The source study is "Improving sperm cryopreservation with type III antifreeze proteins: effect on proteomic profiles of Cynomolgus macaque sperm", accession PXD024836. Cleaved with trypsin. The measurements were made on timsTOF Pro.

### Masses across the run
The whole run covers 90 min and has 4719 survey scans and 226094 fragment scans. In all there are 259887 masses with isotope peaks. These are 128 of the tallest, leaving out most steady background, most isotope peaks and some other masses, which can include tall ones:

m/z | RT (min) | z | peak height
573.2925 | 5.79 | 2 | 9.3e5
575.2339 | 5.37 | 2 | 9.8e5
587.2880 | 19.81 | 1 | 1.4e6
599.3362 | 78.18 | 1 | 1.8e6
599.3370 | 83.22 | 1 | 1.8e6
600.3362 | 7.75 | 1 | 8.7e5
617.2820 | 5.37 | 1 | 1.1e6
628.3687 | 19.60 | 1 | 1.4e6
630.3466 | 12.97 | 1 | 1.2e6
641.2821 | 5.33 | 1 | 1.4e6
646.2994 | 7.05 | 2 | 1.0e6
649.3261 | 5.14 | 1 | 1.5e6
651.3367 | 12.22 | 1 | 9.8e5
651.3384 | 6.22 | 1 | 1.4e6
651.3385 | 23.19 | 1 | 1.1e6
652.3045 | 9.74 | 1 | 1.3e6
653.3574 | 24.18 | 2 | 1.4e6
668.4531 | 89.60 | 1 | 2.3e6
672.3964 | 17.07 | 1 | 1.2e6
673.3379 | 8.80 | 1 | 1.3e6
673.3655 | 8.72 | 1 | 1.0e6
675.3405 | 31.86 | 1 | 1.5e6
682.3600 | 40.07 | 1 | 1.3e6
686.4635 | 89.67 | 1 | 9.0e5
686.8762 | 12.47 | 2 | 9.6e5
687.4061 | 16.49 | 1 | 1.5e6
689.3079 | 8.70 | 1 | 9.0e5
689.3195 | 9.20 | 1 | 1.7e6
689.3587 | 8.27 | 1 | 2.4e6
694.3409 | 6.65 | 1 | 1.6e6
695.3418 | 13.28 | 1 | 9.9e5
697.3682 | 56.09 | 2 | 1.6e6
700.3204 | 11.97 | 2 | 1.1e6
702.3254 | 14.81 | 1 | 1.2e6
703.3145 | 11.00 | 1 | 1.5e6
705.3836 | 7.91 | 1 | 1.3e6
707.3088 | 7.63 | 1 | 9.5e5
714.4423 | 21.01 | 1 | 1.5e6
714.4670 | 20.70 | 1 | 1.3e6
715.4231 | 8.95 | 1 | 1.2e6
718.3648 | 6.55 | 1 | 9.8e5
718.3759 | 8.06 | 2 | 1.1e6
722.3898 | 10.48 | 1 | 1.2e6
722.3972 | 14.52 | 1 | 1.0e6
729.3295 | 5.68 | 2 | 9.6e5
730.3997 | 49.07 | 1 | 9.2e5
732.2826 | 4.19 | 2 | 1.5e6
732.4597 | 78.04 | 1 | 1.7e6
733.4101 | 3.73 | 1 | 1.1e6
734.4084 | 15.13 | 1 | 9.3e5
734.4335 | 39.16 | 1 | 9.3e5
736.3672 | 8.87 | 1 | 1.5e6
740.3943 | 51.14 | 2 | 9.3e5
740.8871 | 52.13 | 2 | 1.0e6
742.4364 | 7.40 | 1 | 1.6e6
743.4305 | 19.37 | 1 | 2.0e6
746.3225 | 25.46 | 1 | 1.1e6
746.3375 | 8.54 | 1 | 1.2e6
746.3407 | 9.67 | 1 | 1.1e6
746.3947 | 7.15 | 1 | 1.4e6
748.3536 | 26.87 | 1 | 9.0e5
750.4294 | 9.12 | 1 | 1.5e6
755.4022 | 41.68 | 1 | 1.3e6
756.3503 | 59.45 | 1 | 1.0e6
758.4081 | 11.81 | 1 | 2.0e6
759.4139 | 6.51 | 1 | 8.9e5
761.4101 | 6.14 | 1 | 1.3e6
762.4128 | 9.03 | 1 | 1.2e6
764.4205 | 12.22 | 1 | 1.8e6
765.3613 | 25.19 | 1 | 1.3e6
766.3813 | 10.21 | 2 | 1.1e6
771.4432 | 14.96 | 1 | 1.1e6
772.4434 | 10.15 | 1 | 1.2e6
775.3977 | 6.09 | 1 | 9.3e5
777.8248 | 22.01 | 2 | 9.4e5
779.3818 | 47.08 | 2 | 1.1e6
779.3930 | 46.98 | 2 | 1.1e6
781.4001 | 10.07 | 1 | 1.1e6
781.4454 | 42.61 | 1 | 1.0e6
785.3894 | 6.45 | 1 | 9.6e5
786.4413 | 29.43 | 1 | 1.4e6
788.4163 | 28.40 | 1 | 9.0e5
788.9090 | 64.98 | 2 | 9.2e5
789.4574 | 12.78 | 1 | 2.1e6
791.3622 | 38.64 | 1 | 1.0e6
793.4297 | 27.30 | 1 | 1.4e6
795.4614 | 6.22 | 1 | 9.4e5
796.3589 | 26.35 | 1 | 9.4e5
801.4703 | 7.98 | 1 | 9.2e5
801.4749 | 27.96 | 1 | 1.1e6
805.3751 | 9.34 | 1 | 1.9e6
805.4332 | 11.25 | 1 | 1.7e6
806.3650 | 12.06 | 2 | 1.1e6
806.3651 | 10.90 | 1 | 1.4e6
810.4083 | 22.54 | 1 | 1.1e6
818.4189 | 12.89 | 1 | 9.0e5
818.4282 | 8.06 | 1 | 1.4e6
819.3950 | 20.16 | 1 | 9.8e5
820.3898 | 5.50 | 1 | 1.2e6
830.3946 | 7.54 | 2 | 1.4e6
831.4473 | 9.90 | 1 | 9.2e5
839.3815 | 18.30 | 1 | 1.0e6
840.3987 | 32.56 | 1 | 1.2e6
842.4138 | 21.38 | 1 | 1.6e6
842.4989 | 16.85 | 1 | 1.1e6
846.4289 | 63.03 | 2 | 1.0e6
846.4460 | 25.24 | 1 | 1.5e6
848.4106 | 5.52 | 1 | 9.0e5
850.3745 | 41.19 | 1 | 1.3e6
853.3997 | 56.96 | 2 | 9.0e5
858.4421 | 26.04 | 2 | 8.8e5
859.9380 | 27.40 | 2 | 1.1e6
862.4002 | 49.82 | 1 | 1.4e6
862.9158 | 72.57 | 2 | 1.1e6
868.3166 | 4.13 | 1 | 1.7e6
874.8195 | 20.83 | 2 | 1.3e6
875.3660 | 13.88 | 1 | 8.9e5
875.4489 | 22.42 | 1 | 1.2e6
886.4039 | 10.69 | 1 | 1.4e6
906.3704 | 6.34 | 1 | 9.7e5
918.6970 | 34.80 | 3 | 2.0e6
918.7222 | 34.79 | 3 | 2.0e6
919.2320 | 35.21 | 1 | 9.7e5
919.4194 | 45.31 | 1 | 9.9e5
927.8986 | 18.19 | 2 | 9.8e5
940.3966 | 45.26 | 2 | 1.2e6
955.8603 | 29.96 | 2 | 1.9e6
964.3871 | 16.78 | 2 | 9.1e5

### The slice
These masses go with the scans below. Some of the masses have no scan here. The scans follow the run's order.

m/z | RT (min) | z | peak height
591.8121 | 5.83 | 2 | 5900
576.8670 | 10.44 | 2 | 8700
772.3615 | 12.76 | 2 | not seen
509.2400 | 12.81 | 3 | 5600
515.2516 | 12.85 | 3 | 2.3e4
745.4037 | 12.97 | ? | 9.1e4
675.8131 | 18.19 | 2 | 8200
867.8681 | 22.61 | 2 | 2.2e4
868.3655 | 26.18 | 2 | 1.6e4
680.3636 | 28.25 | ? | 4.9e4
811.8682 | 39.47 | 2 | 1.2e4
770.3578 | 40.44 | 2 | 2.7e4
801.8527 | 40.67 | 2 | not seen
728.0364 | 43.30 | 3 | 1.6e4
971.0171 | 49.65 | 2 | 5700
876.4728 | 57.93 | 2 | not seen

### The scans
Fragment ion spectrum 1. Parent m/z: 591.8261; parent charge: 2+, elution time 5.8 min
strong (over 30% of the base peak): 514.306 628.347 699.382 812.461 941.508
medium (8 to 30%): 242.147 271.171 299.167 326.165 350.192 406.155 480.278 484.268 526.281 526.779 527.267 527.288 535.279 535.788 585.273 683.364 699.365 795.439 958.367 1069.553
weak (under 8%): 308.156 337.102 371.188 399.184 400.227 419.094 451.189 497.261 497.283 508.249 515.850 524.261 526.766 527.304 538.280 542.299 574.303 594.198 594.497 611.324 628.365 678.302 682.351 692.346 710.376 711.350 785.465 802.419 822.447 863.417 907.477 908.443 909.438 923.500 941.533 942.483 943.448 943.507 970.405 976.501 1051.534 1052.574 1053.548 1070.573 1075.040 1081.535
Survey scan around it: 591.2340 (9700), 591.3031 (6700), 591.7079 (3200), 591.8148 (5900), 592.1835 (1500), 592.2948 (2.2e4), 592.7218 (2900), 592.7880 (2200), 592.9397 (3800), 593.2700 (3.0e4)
Peptide: IQELANPNKR
P(correct): 0.99
Fragment matches: 514.306 is y4 | 628.347 is y5 | 699.382 is y6 | 350.192 is y6^2+ | 812.461 is y7 | 941.508 is y8 | 1069.553 is y9 | 535.279 is y9^2+ | 242.147 is b2 | 371.188 is b3 | 484.268 is b4 | 400.227 is y3-NH3 | 497.283 is y4-NH3 | 611.324 is y5-NH3 | 682.351 is y6-NH3 | 795.439 is y7-NH3 | 923.500 is y8-H2O | 1051.534 is y9-H2O | 526.281 is y9-H2O^2+ | 526.779 is y9-NH3^2+ | 538.280 is b5-NH3 | 863.417 is b8-NH3 | 299.167 is int. LAN

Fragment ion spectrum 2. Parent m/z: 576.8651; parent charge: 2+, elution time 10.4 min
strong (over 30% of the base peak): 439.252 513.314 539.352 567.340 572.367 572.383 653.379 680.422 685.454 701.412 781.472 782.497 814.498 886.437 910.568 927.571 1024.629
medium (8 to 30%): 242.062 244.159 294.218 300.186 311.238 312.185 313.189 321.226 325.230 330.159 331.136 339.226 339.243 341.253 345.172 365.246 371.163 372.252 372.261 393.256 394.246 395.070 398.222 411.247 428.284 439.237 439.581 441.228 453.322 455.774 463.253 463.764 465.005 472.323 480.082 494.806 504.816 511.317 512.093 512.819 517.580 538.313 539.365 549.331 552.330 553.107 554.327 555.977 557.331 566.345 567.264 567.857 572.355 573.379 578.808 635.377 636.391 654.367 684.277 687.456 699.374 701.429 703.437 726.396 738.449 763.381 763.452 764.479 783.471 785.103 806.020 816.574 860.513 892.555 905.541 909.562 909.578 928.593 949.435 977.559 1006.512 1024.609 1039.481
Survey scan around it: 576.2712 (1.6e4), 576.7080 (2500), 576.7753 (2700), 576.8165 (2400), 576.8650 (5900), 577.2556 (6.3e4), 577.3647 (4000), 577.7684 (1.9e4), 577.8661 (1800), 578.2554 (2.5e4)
Peptide: KPILDITKPK
P(correct): 0.99
Fragment matches: 244.159 is y2 | 372.261 is y3 | 701.412 is y6 | 814.498 is y7 | 927.571 is y8 | 1024.629 is y9 | 512.819 is y9^2+ | 339.243 is b3 | 567.340 is b5 | 680.422 is b6 | 781.472 is b7 | 909.578 is b8 | 910.568 is y8-NH3 | 455.774 is y8-NH3^2+ | 321.226 is b3-H2O | 549.331 is b5-H2O | 763.452 is b7-H2O | 892.555 is b8-NH3 | 494.806 is b9-H2O^2+ | 311.238 is a3 | 539.352 is a5 | 567.857 is p-H2O^2+ | 439.252 is int. PILD | 552.330 is int. PILDI | 653.379 is int. PILDIT

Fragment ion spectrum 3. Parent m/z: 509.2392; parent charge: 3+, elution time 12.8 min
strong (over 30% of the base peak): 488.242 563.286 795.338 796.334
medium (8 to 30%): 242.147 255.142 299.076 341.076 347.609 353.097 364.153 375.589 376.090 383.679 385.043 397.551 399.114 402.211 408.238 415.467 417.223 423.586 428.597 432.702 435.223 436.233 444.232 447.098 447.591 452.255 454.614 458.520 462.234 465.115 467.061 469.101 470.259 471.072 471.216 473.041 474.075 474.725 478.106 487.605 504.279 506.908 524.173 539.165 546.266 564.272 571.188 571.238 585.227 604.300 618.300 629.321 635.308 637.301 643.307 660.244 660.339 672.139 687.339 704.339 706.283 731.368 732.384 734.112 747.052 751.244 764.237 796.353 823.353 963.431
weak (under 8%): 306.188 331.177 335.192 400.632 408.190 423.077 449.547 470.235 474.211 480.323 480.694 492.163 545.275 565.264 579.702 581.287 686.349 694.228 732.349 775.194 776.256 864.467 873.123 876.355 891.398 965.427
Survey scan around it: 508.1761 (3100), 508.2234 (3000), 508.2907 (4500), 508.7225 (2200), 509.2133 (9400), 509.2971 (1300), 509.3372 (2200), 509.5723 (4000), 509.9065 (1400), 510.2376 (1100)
Peptide: T(-18.01)LTHQPAC(+57.02)FDTPR
P(correct): 0.20
Other contenders: TLT(-18.01)HQPAC(+57.02)FDTPR - 0.20
Positional isomers that this scan does not fully resolve.
Fragment matches, assuming the first: 488.242 is y4 | 635.308 is y5 | 795.338 is y6 | 963.431 is y8 | 563.286 is b5 | 660.339 is b6 | 731.368 is b7 | 891.398 is b8 | 255.142 is y2-NH3 | 470.235 is y4-H2O | 471.216 is y4-NH3 | 417.223 is b4-H2O | 545.275 is b5-H2O | 546.266 is b5-NH3 | 643.307 is b6-NH3 | 524.173 is int. C(+57.02)FDT

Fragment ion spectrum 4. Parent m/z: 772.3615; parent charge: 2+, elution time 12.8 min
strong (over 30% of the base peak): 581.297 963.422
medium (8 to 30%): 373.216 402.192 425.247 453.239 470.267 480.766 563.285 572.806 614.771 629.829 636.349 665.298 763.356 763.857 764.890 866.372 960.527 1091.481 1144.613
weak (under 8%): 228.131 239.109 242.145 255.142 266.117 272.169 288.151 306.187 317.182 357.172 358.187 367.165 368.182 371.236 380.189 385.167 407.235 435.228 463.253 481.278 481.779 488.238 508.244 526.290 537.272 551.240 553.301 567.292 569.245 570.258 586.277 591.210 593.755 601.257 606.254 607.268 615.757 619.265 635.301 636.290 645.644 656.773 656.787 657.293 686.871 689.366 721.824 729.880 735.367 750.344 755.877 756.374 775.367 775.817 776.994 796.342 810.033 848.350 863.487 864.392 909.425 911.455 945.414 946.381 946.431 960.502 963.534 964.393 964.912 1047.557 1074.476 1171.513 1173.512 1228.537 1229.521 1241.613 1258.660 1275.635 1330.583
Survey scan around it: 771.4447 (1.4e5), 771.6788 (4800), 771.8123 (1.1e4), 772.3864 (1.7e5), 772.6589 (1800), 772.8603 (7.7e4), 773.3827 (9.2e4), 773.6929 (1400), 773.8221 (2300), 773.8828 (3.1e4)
Peptide: TLTHQPAC(+57.02)FDTPR
P(correct): 0.99
Fragment matches: 272.169 is y2 | 373.216 is y3 | 488.238 is y4 | 635.301 is y5 | 866.372 is y7 | 963.422 is y8 | 1091.481 is y9 | 1228.537 is y10 | 614.771 is y10^2+ | 665.298 is y11^2+ | 453.239 is b4 | 581.297 is b5 | 1171.513 is b10 | 255.142 is y2-NH3 | 945.414 is y8-H2O | 606.254 is y10-NH3^2+ | 656.787 is y11-NH3^2+ | 435.228 is b4-H2O | 563.285 is b5-H2O | 425.247 is a4 | 553.301 is a5 | 763.356 is p-H2O^2+ | 239.109 is int. TH | 367.165 is int. THQ | 763.857 is p-H2O^2+ isotope

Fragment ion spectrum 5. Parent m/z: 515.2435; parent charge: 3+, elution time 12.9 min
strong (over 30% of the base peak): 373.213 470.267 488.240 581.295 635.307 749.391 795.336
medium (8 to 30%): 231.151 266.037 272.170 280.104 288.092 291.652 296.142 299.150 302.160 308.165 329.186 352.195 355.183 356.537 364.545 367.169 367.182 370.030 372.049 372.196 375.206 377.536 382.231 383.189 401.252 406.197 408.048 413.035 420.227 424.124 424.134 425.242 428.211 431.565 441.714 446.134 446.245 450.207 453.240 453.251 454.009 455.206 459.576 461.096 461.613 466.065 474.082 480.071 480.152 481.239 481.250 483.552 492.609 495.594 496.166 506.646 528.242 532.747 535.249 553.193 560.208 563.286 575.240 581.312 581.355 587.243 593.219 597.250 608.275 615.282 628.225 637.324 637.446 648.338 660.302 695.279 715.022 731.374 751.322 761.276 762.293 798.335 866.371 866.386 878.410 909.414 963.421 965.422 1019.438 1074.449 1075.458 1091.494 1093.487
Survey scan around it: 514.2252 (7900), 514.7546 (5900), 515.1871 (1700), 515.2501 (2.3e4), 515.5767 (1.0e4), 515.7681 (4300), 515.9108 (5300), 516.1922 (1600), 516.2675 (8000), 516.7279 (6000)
The same neutral mass as scan 4, in a different charge state and at about the same time. Recurring here: that scan's y2, y3, y4, y5, y7, y8 and y9.
Peptide: TLTHQPAC(+57.02)FDTPR
P(correct): 0.99
Fragment matches: 272.170 is y2 | 373.213 is y3 | 488.240 is y4 | 635.307 is y5 | 795.336 is y6 | 866.386 is y7 | 963.421 is y8 | 1091.494 is y9 | 453.251 is b4 | 581.312 is b5 | 749.391 is b7 | 375.206 is b7^2+ | 909.414 is b8 | 455.206 is b8^2+ | 1074.449 is y9-NH3 | 563.286 is b5-H2O | 731.374 is b7-H2O | 352.195 is int. LTH | 367.169 is int. THQ | 1075.458 is y9-NH3 isotope

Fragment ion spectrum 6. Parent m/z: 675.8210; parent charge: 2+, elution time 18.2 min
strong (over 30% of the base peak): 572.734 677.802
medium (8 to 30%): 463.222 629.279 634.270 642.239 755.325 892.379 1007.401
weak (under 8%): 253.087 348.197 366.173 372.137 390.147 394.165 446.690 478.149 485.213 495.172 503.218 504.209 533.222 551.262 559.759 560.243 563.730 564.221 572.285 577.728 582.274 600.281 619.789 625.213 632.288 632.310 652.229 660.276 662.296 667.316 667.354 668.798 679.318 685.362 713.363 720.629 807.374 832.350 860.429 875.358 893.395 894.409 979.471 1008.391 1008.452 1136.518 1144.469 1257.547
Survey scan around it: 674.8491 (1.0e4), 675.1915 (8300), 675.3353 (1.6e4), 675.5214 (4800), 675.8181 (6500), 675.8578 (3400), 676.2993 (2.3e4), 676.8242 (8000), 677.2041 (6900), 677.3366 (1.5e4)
Peptide: ITQNSQQC(+57.02)MLK
P(correct): 0.90
Fragment matches: 551.262 is y4 | 679.318 is y5 | 807.374 is y6 | 894.409 is y7 | 1008.452 is y8 | 1136.518 is y9 | 662.296 is y5-NH3 | 559.759 is y9-H2O^2+ | 560.243 is y9-NH3^2+ | 667.316 is p-NH3^2+

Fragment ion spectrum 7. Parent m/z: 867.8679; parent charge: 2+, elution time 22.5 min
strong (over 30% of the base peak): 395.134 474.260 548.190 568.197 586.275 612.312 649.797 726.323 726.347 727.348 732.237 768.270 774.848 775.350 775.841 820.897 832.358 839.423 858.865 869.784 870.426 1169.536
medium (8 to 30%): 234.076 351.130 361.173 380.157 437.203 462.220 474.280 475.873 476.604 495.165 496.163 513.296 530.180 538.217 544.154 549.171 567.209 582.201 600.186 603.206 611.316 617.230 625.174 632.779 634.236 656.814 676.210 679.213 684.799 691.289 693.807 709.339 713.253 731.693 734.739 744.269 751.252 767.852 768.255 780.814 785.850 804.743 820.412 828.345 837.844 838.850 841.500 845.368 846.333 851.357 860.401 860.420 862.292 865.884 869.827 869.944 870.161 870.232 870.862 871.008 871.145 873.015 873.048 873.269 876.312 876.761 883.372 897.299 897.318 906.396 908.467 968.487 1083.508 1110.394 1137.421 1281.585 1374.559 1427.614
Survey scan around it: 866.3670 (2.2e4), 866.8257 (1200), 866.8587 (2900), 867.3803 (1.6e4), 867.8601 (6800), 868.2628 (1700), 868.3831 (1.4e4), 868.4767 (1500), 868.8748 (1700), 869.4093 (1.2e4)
Peptide: ADYSESDQIDHLADR
P(correct): 0.99
Fragment matches: 361.173 is y3 | 474.260 is y4 | 611.316 is y5 | 726.347 is y6 | 839.423 is y7 | 1169.536 is y10 | 649.797 is y11^2+ | 774.848 is y13^2+ | 832.358 is y14^2+ | 768.255 is b7 | 1374.559 is b12 | 780.814 is b14^2+ | 684.799 is y12-NH3^2+ | 548.190 is b5-H2O | 858.865 is p-H2O^2+ | 495.165 is int. DYSE | 775.350 is y13^2+ isotope

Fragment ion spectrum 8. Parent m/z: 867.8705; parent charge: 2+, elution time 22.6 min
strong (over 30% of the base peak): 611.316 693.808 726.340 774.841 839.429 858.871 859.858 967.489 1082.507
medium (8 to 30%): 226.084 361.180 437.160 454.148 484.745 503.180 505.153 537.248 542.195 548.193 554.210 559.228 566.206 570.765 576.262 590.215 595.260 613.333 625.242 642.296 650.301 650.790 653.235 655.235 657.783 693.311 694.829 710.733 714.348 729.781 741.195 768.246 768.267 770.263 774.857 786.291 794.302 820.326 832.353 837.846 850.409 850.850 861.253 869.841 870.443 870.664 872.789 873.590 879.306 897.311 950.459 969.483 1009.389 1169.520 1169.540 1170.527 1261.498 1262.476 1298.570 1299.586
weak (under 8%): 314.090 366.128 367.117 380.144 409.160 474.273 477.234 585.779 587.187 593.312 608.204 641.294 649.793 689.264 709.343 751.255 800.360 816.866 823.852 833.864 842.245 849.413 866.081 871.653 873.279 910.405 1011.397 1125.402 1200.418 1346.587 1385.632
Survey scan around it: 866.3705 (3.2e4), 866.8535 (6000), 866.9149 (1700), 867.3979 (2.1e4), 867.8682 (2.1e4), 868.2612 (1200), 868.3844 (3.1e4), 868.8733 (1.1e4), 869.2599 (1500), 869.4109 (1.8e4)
The same precursor as scan 7 and at about the same time. Shared peaks include scan 7's y3, y5, y6, y7, y10, y11^2+, y13^2+ and y14^2+.
Peptide: ADYSESDQIDHLADR
P(correct): 0.99
Fragment matches: 361.180 is y3 | 474.273 is y4 | 611.316 is y5 | 726.340 is y6 | 839.429 is y7 | 967.489 is y8 | 1082.507 is y9 | 1169.540 is y10 | 1298.570 is y11 | 649.793 is y11^2+ | 1385.632 is y12 | 693.311 is y12^2+ | 774.857 is y13^2+ | 832.353 is y14^2+ | 437.160 is b4 | 566.206 is b5 | 653.235 is b6 | 768.267 is b7 | 1009.389 is b9 | 1261.498 is b11 | 593.312 is y5-H2O | 950.459 is y8-NH3 | 576.262 is y10-H2O^2+ | 641.294 is y11-NH3^2+ | 823.852 is y14-NH3^2+ | 548.193 is b5-H2O | 879.306 is b8-NH3 | 625.242 is a6 | 858.871 is p-H2O^2+ | 366.128 is int. DYS | 380.144 is int. YSE

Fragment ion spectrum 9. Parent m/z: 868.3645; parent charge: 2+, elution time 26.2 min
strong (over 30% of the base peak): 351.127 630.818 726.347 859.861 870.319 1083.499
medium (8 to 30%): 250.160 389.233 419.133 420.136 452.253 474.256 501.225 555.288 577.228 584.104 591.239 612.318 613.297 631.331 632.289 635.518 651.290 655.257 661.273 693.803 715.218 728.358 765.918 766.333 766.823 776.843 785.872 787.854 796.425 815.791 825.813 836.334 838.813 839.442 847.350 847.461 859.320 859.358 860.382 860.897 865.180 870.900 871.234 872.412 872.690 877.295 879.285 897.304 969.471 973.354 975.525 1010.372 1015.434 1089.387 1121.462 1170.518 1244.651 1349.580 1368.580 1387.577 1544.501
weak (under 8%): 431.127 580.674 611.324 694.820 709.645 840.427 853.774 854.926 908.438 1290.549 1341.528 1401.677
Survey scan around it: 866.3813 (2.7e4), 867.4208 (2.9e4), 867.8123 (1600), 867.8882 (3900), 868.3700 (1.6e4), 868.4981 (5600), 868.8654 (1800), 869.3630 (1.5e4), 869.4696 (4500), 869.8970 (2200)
Relative to scan 8, the neutral mass is about 0.99 Da heavier. The peaks in common include that scan's y5, y6 and y7. Moved by the same mass, divided by the ion's charge: scan 8's b9 to 1010.372, y9 to 1083.499, y10 to 1170.518, y12^2+ to 693.803.
Peptide: ADYSESDQ(+0.98)IDHLADR
P(correct): 0.80
Fragment matches: 474.256 is y4 | 611.324 is y5 | 726.347 is y6 | 839.442 is y7 | 1083.499 is y9 | 1170.518 is y10 | 693.803 is y12^2+ | 897.304 is b8 | 1010.372 is b9 | 1368.580 is y12-H2O | 766.333 is y13-H2O^2+ | 766.823 is y13-NH3^2+ | 879.285 is b8-H2O | 859.358 is p-H2O^2+ | 859.861 is p-NH3^2+

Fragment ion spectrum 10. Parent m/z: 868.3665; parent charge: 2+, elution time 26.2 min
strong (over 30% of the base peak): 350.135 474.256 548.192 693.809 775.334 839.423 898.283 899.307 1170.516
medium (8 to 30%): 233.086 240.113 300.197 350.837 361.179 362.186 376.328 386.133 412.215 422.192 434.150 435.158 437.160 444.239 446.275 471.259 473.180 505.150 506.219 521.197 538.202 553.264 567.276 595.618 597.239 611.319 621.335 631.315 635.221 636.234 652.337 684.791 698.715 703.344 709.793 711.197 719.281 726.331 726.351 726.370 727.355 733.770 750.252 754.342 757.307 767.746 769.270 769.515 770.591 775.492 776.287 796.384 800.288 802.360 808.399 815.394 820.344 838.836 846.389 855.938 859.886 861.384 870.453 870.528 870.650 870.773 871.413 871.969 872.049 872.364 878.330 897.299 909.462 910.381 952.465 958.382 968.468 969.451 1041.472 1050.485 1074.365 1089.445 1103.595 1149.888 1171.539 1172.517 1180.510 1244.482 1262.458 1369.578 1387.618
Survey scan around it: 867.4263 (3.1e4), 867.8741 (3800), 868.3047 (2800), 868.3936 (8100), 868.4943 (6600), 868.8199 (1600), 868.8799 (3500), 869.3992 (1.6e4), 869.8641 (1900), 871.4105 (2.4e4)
Relative to scan 8, this peptide measures about 0.99 Da heavier. The peaks in common include that scan's b4, y3, y5, y6 and y7. Shifted by that mass, divided by the ion's charge: scan 8's y8 to 968.468, y10 to 1170.516, y12^2+ to 693.809.
Peptide: ADYSESDQ(+0.98)IDHLADR
P(correct): 0.99
Fragment matches: 361.179 is y3 | 474.256 is y4 | 611.319 is y5 | 726.351 is y6 | 839.423 is y7 | 968.468 is y8 | 1170.516 is y10 | 693.809 is y12^2+ | 775.334 is y13^2+ | 350.135 is b3 | 437.160 is b4 | 897.299 is b8 | 1262.458 is b11 | 1369.578 is y12-NH3 | 684.791 is y12-H2O^2+ | 548.192 is b5-H2O | 635.221 is b6-H2O | 750.252 is b7-H2O | 1244.482 is b11-H2O | 473.180 is int. DQ(+0.98)ID

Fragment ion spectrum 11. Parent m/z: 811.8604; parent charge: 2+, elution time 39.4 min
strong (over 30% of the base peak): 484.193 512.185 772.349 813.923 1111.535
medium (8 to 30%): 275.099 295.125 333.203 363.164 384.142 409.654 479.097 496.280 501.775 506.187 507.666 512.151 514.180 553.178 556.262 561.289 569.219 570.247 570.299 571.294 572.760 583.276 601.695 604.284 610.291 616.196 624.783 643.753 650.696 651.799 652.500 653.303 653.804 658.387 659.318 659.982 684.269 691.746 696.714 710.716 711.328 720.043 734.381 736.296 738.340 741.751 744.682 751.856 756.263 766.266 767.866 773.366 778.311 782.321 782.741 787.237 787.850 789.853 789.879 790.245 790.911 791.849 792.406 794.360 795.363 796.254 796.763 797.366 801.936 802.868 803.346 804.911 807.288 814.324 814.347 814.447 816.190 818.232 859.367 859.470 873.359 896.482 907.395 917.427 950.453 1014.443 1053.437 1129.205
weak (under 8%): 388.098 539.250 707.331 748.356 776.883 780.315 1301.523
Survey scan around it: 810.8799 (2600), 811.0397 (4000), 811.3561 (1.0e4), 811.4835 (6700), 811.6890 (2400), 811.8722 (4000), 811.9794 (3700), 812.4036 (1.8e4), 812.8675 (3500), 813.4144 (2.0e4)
Peptide: MADGHPLESDTFFR
P(correct): 0.55
Fragment matches: 570.299 is y4 | 772.349 is y6 | 1111.535 is y9 | 556.262 is y9^2+ | 624.783 is y10^2+ | 653.303 is y11^2+ | 512.185 is b5 | 1053.437 is b10 | 1301.523 is b12 | 484.193 is a5 | 802.868 is p-H2O^2+ | 803.346 is p-NH3^2+

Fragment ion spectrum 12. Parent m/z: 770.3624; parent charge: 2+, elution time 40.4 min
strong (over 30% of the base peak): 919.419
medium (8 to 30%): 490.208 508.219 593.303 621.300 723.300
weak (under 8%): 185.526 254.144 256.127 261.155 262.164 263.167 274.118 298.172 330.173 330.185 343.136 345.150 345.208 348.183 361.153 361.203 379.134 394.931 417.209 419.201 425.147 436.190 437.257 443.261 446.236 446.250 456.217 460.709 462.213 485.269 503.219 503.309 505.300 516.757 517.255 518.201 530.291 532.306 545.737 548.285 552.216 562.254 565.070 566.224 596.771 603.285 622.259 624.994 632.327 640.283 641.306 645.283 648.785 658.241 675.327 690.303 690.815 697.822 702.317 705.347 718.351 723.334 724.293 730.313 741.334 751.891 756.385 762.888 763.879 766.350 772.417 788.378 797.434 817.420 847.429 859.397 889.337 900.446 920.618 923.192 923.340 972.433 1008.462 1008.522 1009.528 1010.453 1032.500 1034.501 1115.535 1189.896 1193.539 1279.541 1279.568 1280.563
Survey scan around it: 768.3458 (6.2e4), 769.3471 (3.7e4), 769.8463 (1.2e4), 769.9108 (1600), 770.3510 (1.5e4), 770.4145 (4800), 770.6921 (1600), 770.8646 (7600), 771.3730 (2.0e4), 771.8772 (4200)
Peptide: FLSC(+57.02)LPVTADTC(+57.02)R
P(correct): 0.99
Fragment matches: 436.190 is y3 | 622.259 is y5 | 723.300 is y6 | 919.419 is y8 | 1032.500 is y9 | 516.757 is y9^2+ | 596.771 is y10^2+ | 1279.568 is y11 | 640.283 is y11^2+ | 261.155 is b2 | 348.183 is b3 | 508.219 is b4 | 621.300 is b5 | 718.351 is b6 | 817.420 is b7 | 330.173 is b3-H2O | 490.208 is b4-H2O | 603.285 is b5-H2O | 900.446 is b8-H2O | 593.303 is a5 | 274.118 is int. C(+57.02)L | 298.172 is int. PVT | 361.153 is int. LSC(+57.02) | 1280.563 is y11 isotope

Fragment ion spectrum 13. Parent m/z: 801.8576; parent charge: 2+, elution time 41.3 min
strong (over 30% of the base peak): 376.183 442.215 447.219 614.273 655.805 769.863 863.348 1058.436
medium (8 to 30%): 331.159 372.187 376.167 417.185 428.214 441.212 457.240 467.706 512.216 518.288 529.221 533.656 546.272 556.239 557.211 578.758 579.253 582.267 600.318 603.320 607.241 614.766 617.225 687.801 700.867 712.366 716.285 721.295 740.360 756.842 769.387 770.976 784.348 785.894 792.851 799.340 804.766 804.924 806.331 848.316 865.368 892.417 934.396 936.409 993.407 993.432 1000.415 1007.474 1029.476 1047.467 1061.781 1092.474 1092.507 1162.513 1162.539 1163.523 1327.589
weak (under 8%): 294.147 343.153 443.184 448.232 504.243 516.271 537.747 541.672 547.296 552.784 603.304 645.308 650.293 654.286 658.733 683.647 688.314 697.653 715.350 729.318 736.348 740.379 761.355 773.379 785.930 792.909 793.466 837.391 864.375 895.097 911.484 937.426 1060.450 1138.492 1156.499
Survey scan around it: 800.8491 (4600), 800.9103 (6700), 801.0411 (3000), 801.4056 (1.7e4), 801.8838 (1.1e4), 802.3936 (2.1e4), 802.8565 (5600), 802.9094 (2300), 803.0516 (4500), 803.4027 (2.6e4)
Peptide: DLFAVGHGSYDFM(+15.99)K
P(correct): 0.99
Fragment matches: 294.147 is y2 | 441.212 is y3 | 556.239 is y4 | 806.331 is y6 | 863.348 is y7 | 1000.415 is y8 | 529.221 is y9^2+ | 1156.499 is y10 | 578.758 is y10^2+ | 614.273 is y11^2+ | 687.801 is y12^2+ | 376.183 is b3 | 447.219 is b4 | 603.320 is b6 | 740.379 is b7 | 1047.467 is b10 | 1162.513 is b11 | 936.409 is y8-CH4SO | 993.432 is y9-CH4SO | 1092.507 is y10-CH4SO | 1138.492 is y10-H2O | 655.805 is y12-CH4SO^2+ | 1029.476 is b10-H2O | 769.863 is p-CH4SO^2+ | 792.851 is p-H2O^2+

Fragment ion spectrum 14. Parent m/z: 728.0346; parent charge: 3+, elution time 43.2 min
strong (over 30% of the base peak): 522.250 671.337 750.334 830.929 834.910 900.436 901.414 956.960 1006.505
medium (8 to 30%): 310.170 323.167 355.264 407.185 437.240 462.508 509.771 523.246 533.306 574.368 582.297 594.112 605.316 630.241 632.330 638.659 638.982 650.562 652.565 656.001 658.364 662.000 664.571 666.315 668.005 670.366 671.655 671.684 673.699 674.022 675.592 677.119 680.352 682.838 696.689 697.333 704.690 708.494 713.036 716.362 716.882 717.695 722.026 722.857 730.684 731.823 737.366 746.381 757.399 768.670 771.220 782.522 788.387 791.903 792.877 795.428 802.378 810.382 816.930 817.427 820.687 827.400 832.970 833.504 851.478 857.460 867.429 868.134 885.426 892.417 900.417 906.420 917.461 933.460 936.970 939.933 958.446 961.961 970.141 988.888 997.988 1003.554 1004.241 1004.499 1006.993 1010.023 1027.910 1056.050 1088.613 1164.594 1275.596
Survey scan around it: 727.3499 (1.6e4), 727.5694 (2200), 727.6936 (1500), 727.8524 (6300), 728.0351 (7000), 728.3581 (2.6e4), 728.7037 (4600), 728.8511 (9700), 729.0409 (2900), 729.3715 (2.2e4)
Peptide: AVVLMSHLGRPDGVPMPDKY
P(correct): 0.99
Fragment matches: 310.170 is y2 | 522.250 is y4 | 750.334 is y6 | 906.420 is y8 | 666.315 is y12^2+ | 722.857 is y13^2+ | 834.910 is y15^2+ | 900.436 is y16^2+ | 956.960 is y17^2+ | 1006.505 is y18^2+ | 671.337 is y18^3+ | 1056.050 is y19^2+ | 851.478 is b8 | 716.882 is b14^2+ | 830.929 is b16^2+ | 936.970 is b18^2+ | 407.185 is y3-H2O | 997.988 is y18-NH3^2+ | 722.026 is p-H2O^3+

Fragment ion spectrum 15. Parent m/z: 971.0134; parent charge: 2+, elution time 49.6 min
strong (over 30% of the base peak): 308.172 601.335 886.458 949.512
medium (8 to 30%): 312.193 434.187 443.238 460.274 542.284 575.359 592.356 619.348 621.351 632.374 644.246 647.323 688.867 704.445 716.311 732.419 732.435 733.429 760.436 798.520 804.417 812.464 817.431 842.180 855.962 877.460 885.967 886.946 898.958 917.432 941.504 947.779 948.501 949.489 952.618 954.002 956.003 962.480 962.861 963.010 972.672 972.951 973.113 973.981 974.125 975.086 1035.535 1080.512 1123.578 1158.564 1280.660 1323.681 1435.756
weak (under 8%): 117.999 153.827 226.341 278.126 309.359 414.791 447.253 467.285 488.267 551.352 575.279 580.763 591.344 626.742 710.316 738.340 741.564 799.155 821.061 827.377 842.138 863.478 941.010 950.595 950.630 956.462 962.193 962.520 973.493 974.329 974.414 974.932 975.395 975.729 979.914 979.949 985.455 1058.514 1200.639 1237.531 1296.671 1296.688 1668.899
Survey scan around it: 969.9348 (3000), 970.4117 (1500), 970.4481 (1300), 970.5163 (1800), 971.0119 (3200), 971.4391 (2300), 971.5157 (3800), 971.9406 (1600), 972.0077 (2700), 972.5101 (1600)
Peptide: GIHPTIISESFQK(+43.01)ALEK
P(correct): 0.70
Other contenders: GIHPTIISESFQKALEK(+43.01) - 0.20
Positional isomers that this scan does not fully resolve.
Fragment matches, assuming the first: 460.274 is y4 | 1435.756 is y12 | 817.431 is y14^2+ | 885.967 is y15^2+ | 308.172 is b3 | 619.348 is b6 | 732.435 is b7 | 948.501 is b9 | 1035.535 is b10 | 443.238 is y4-NH3 | 877.460 is y15-NH3^2+ | 488.267 is b5-H2O | 601.335 is b6-H2O | 647.323 is b12-NH3^2+ | 962.520 is p-NH3^2+

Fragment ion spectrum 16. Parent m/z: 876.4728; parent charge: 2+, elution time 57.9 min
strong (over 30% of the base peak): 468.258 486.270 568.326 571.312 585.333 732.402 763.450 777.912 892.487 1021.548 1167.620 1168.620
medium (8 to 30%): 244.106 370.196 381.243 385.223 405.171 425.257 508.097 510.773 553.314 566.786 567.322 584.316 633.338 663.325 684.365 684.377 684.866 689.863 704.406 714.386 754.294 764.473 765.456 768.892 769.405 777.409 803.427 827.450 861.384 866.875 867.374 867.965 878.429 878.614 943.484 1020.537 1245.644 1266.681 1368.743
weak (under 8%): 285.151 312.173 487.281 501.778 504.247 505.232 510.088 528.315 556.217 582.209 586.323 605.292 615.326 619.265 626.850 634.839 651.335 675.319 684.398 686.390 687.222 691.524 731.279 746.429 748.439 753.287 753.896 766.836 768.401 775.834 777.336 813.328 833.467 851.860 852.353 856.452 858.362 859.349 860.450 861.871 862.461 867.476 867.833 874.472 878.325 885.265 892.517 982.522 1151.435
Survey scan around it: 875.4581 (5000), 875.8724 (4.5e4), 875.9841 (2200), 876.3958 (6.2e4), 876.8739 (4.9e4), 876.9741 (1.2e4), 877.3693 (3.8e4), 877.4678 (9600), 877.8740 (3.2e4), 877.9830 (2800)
Peptide: VVWTVFQEPIQLHR
P(correct): 0.99
Fragment matches: 312.173 is y2 | 425.257 is y3 | 553.314 is y4 | 763.450 is y6 | 892.487 is y7 | 1020.537 is y8 | 510.773 is y8^2+ | 1167.620 is y9 | 584.316 is y9^2+ | 1266.681 is y10 | 684.377 is y11^2+ | 777.409 is y12^2+ | 385.223 is b3 | 486.270 is b4 | 585.333 is b5 | 732.402 is b6 | 860.450 is b7 | 746.429 is y6-NH3 | 874.472 is y7-H2O | 501.778 is y8-H2O^2+ | 768.401 is y12-H2O^2+ | 768.892 is y12-NH3^2+ | 468.258 is b4-H2O | 567.322 is b5-H2O | 714.386 is b6-H2O | 704.406 is a6 | 867.476 is p-H2O^2+ | 867.965 is p-NH3^2+ | 405.171 is int. FQE | 777.912 is y12^2+ isotope

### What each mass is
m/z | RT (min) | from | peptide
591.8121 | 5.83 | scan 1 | IQELANPNKR
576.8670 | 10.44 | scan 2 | KPILDITKPK
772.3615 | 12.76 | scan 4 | TLTHQPAC(+57.02)FDTPR
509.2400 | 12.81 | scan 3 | T(-18.01)LTHQPAC(+57.02)FDTPR (only a guess)
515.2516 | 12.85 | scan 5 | TLTHQPAC(+57.02)FDTPR
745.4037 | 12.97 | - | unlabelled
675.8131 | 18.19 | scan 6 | ITQNSQQC(+57.02)MLK
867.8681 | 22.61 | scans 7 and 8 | ADYSESDQIDHLADR
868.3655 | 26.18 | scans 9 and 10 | ADYSESDQ(+0.98)IDHLADR
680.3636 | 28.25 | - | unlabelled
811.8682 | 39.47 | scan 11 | MADGHPLESDTFFR (uncertain)
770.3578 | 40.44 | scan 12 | FLSC(+57.02)LPVTADTC(+57.02)R
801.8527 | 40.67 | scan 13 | DLFAVGHGSYDFM(+15.99)K
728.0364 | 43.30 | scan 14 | AVVLMSHLGRPDGVPMPDKY
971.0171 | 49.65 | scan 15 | GIHPTIISESFQK(+43.01)ALEK (site uncertain)
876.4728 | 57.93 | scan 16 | VVWTVFQEPIQLHR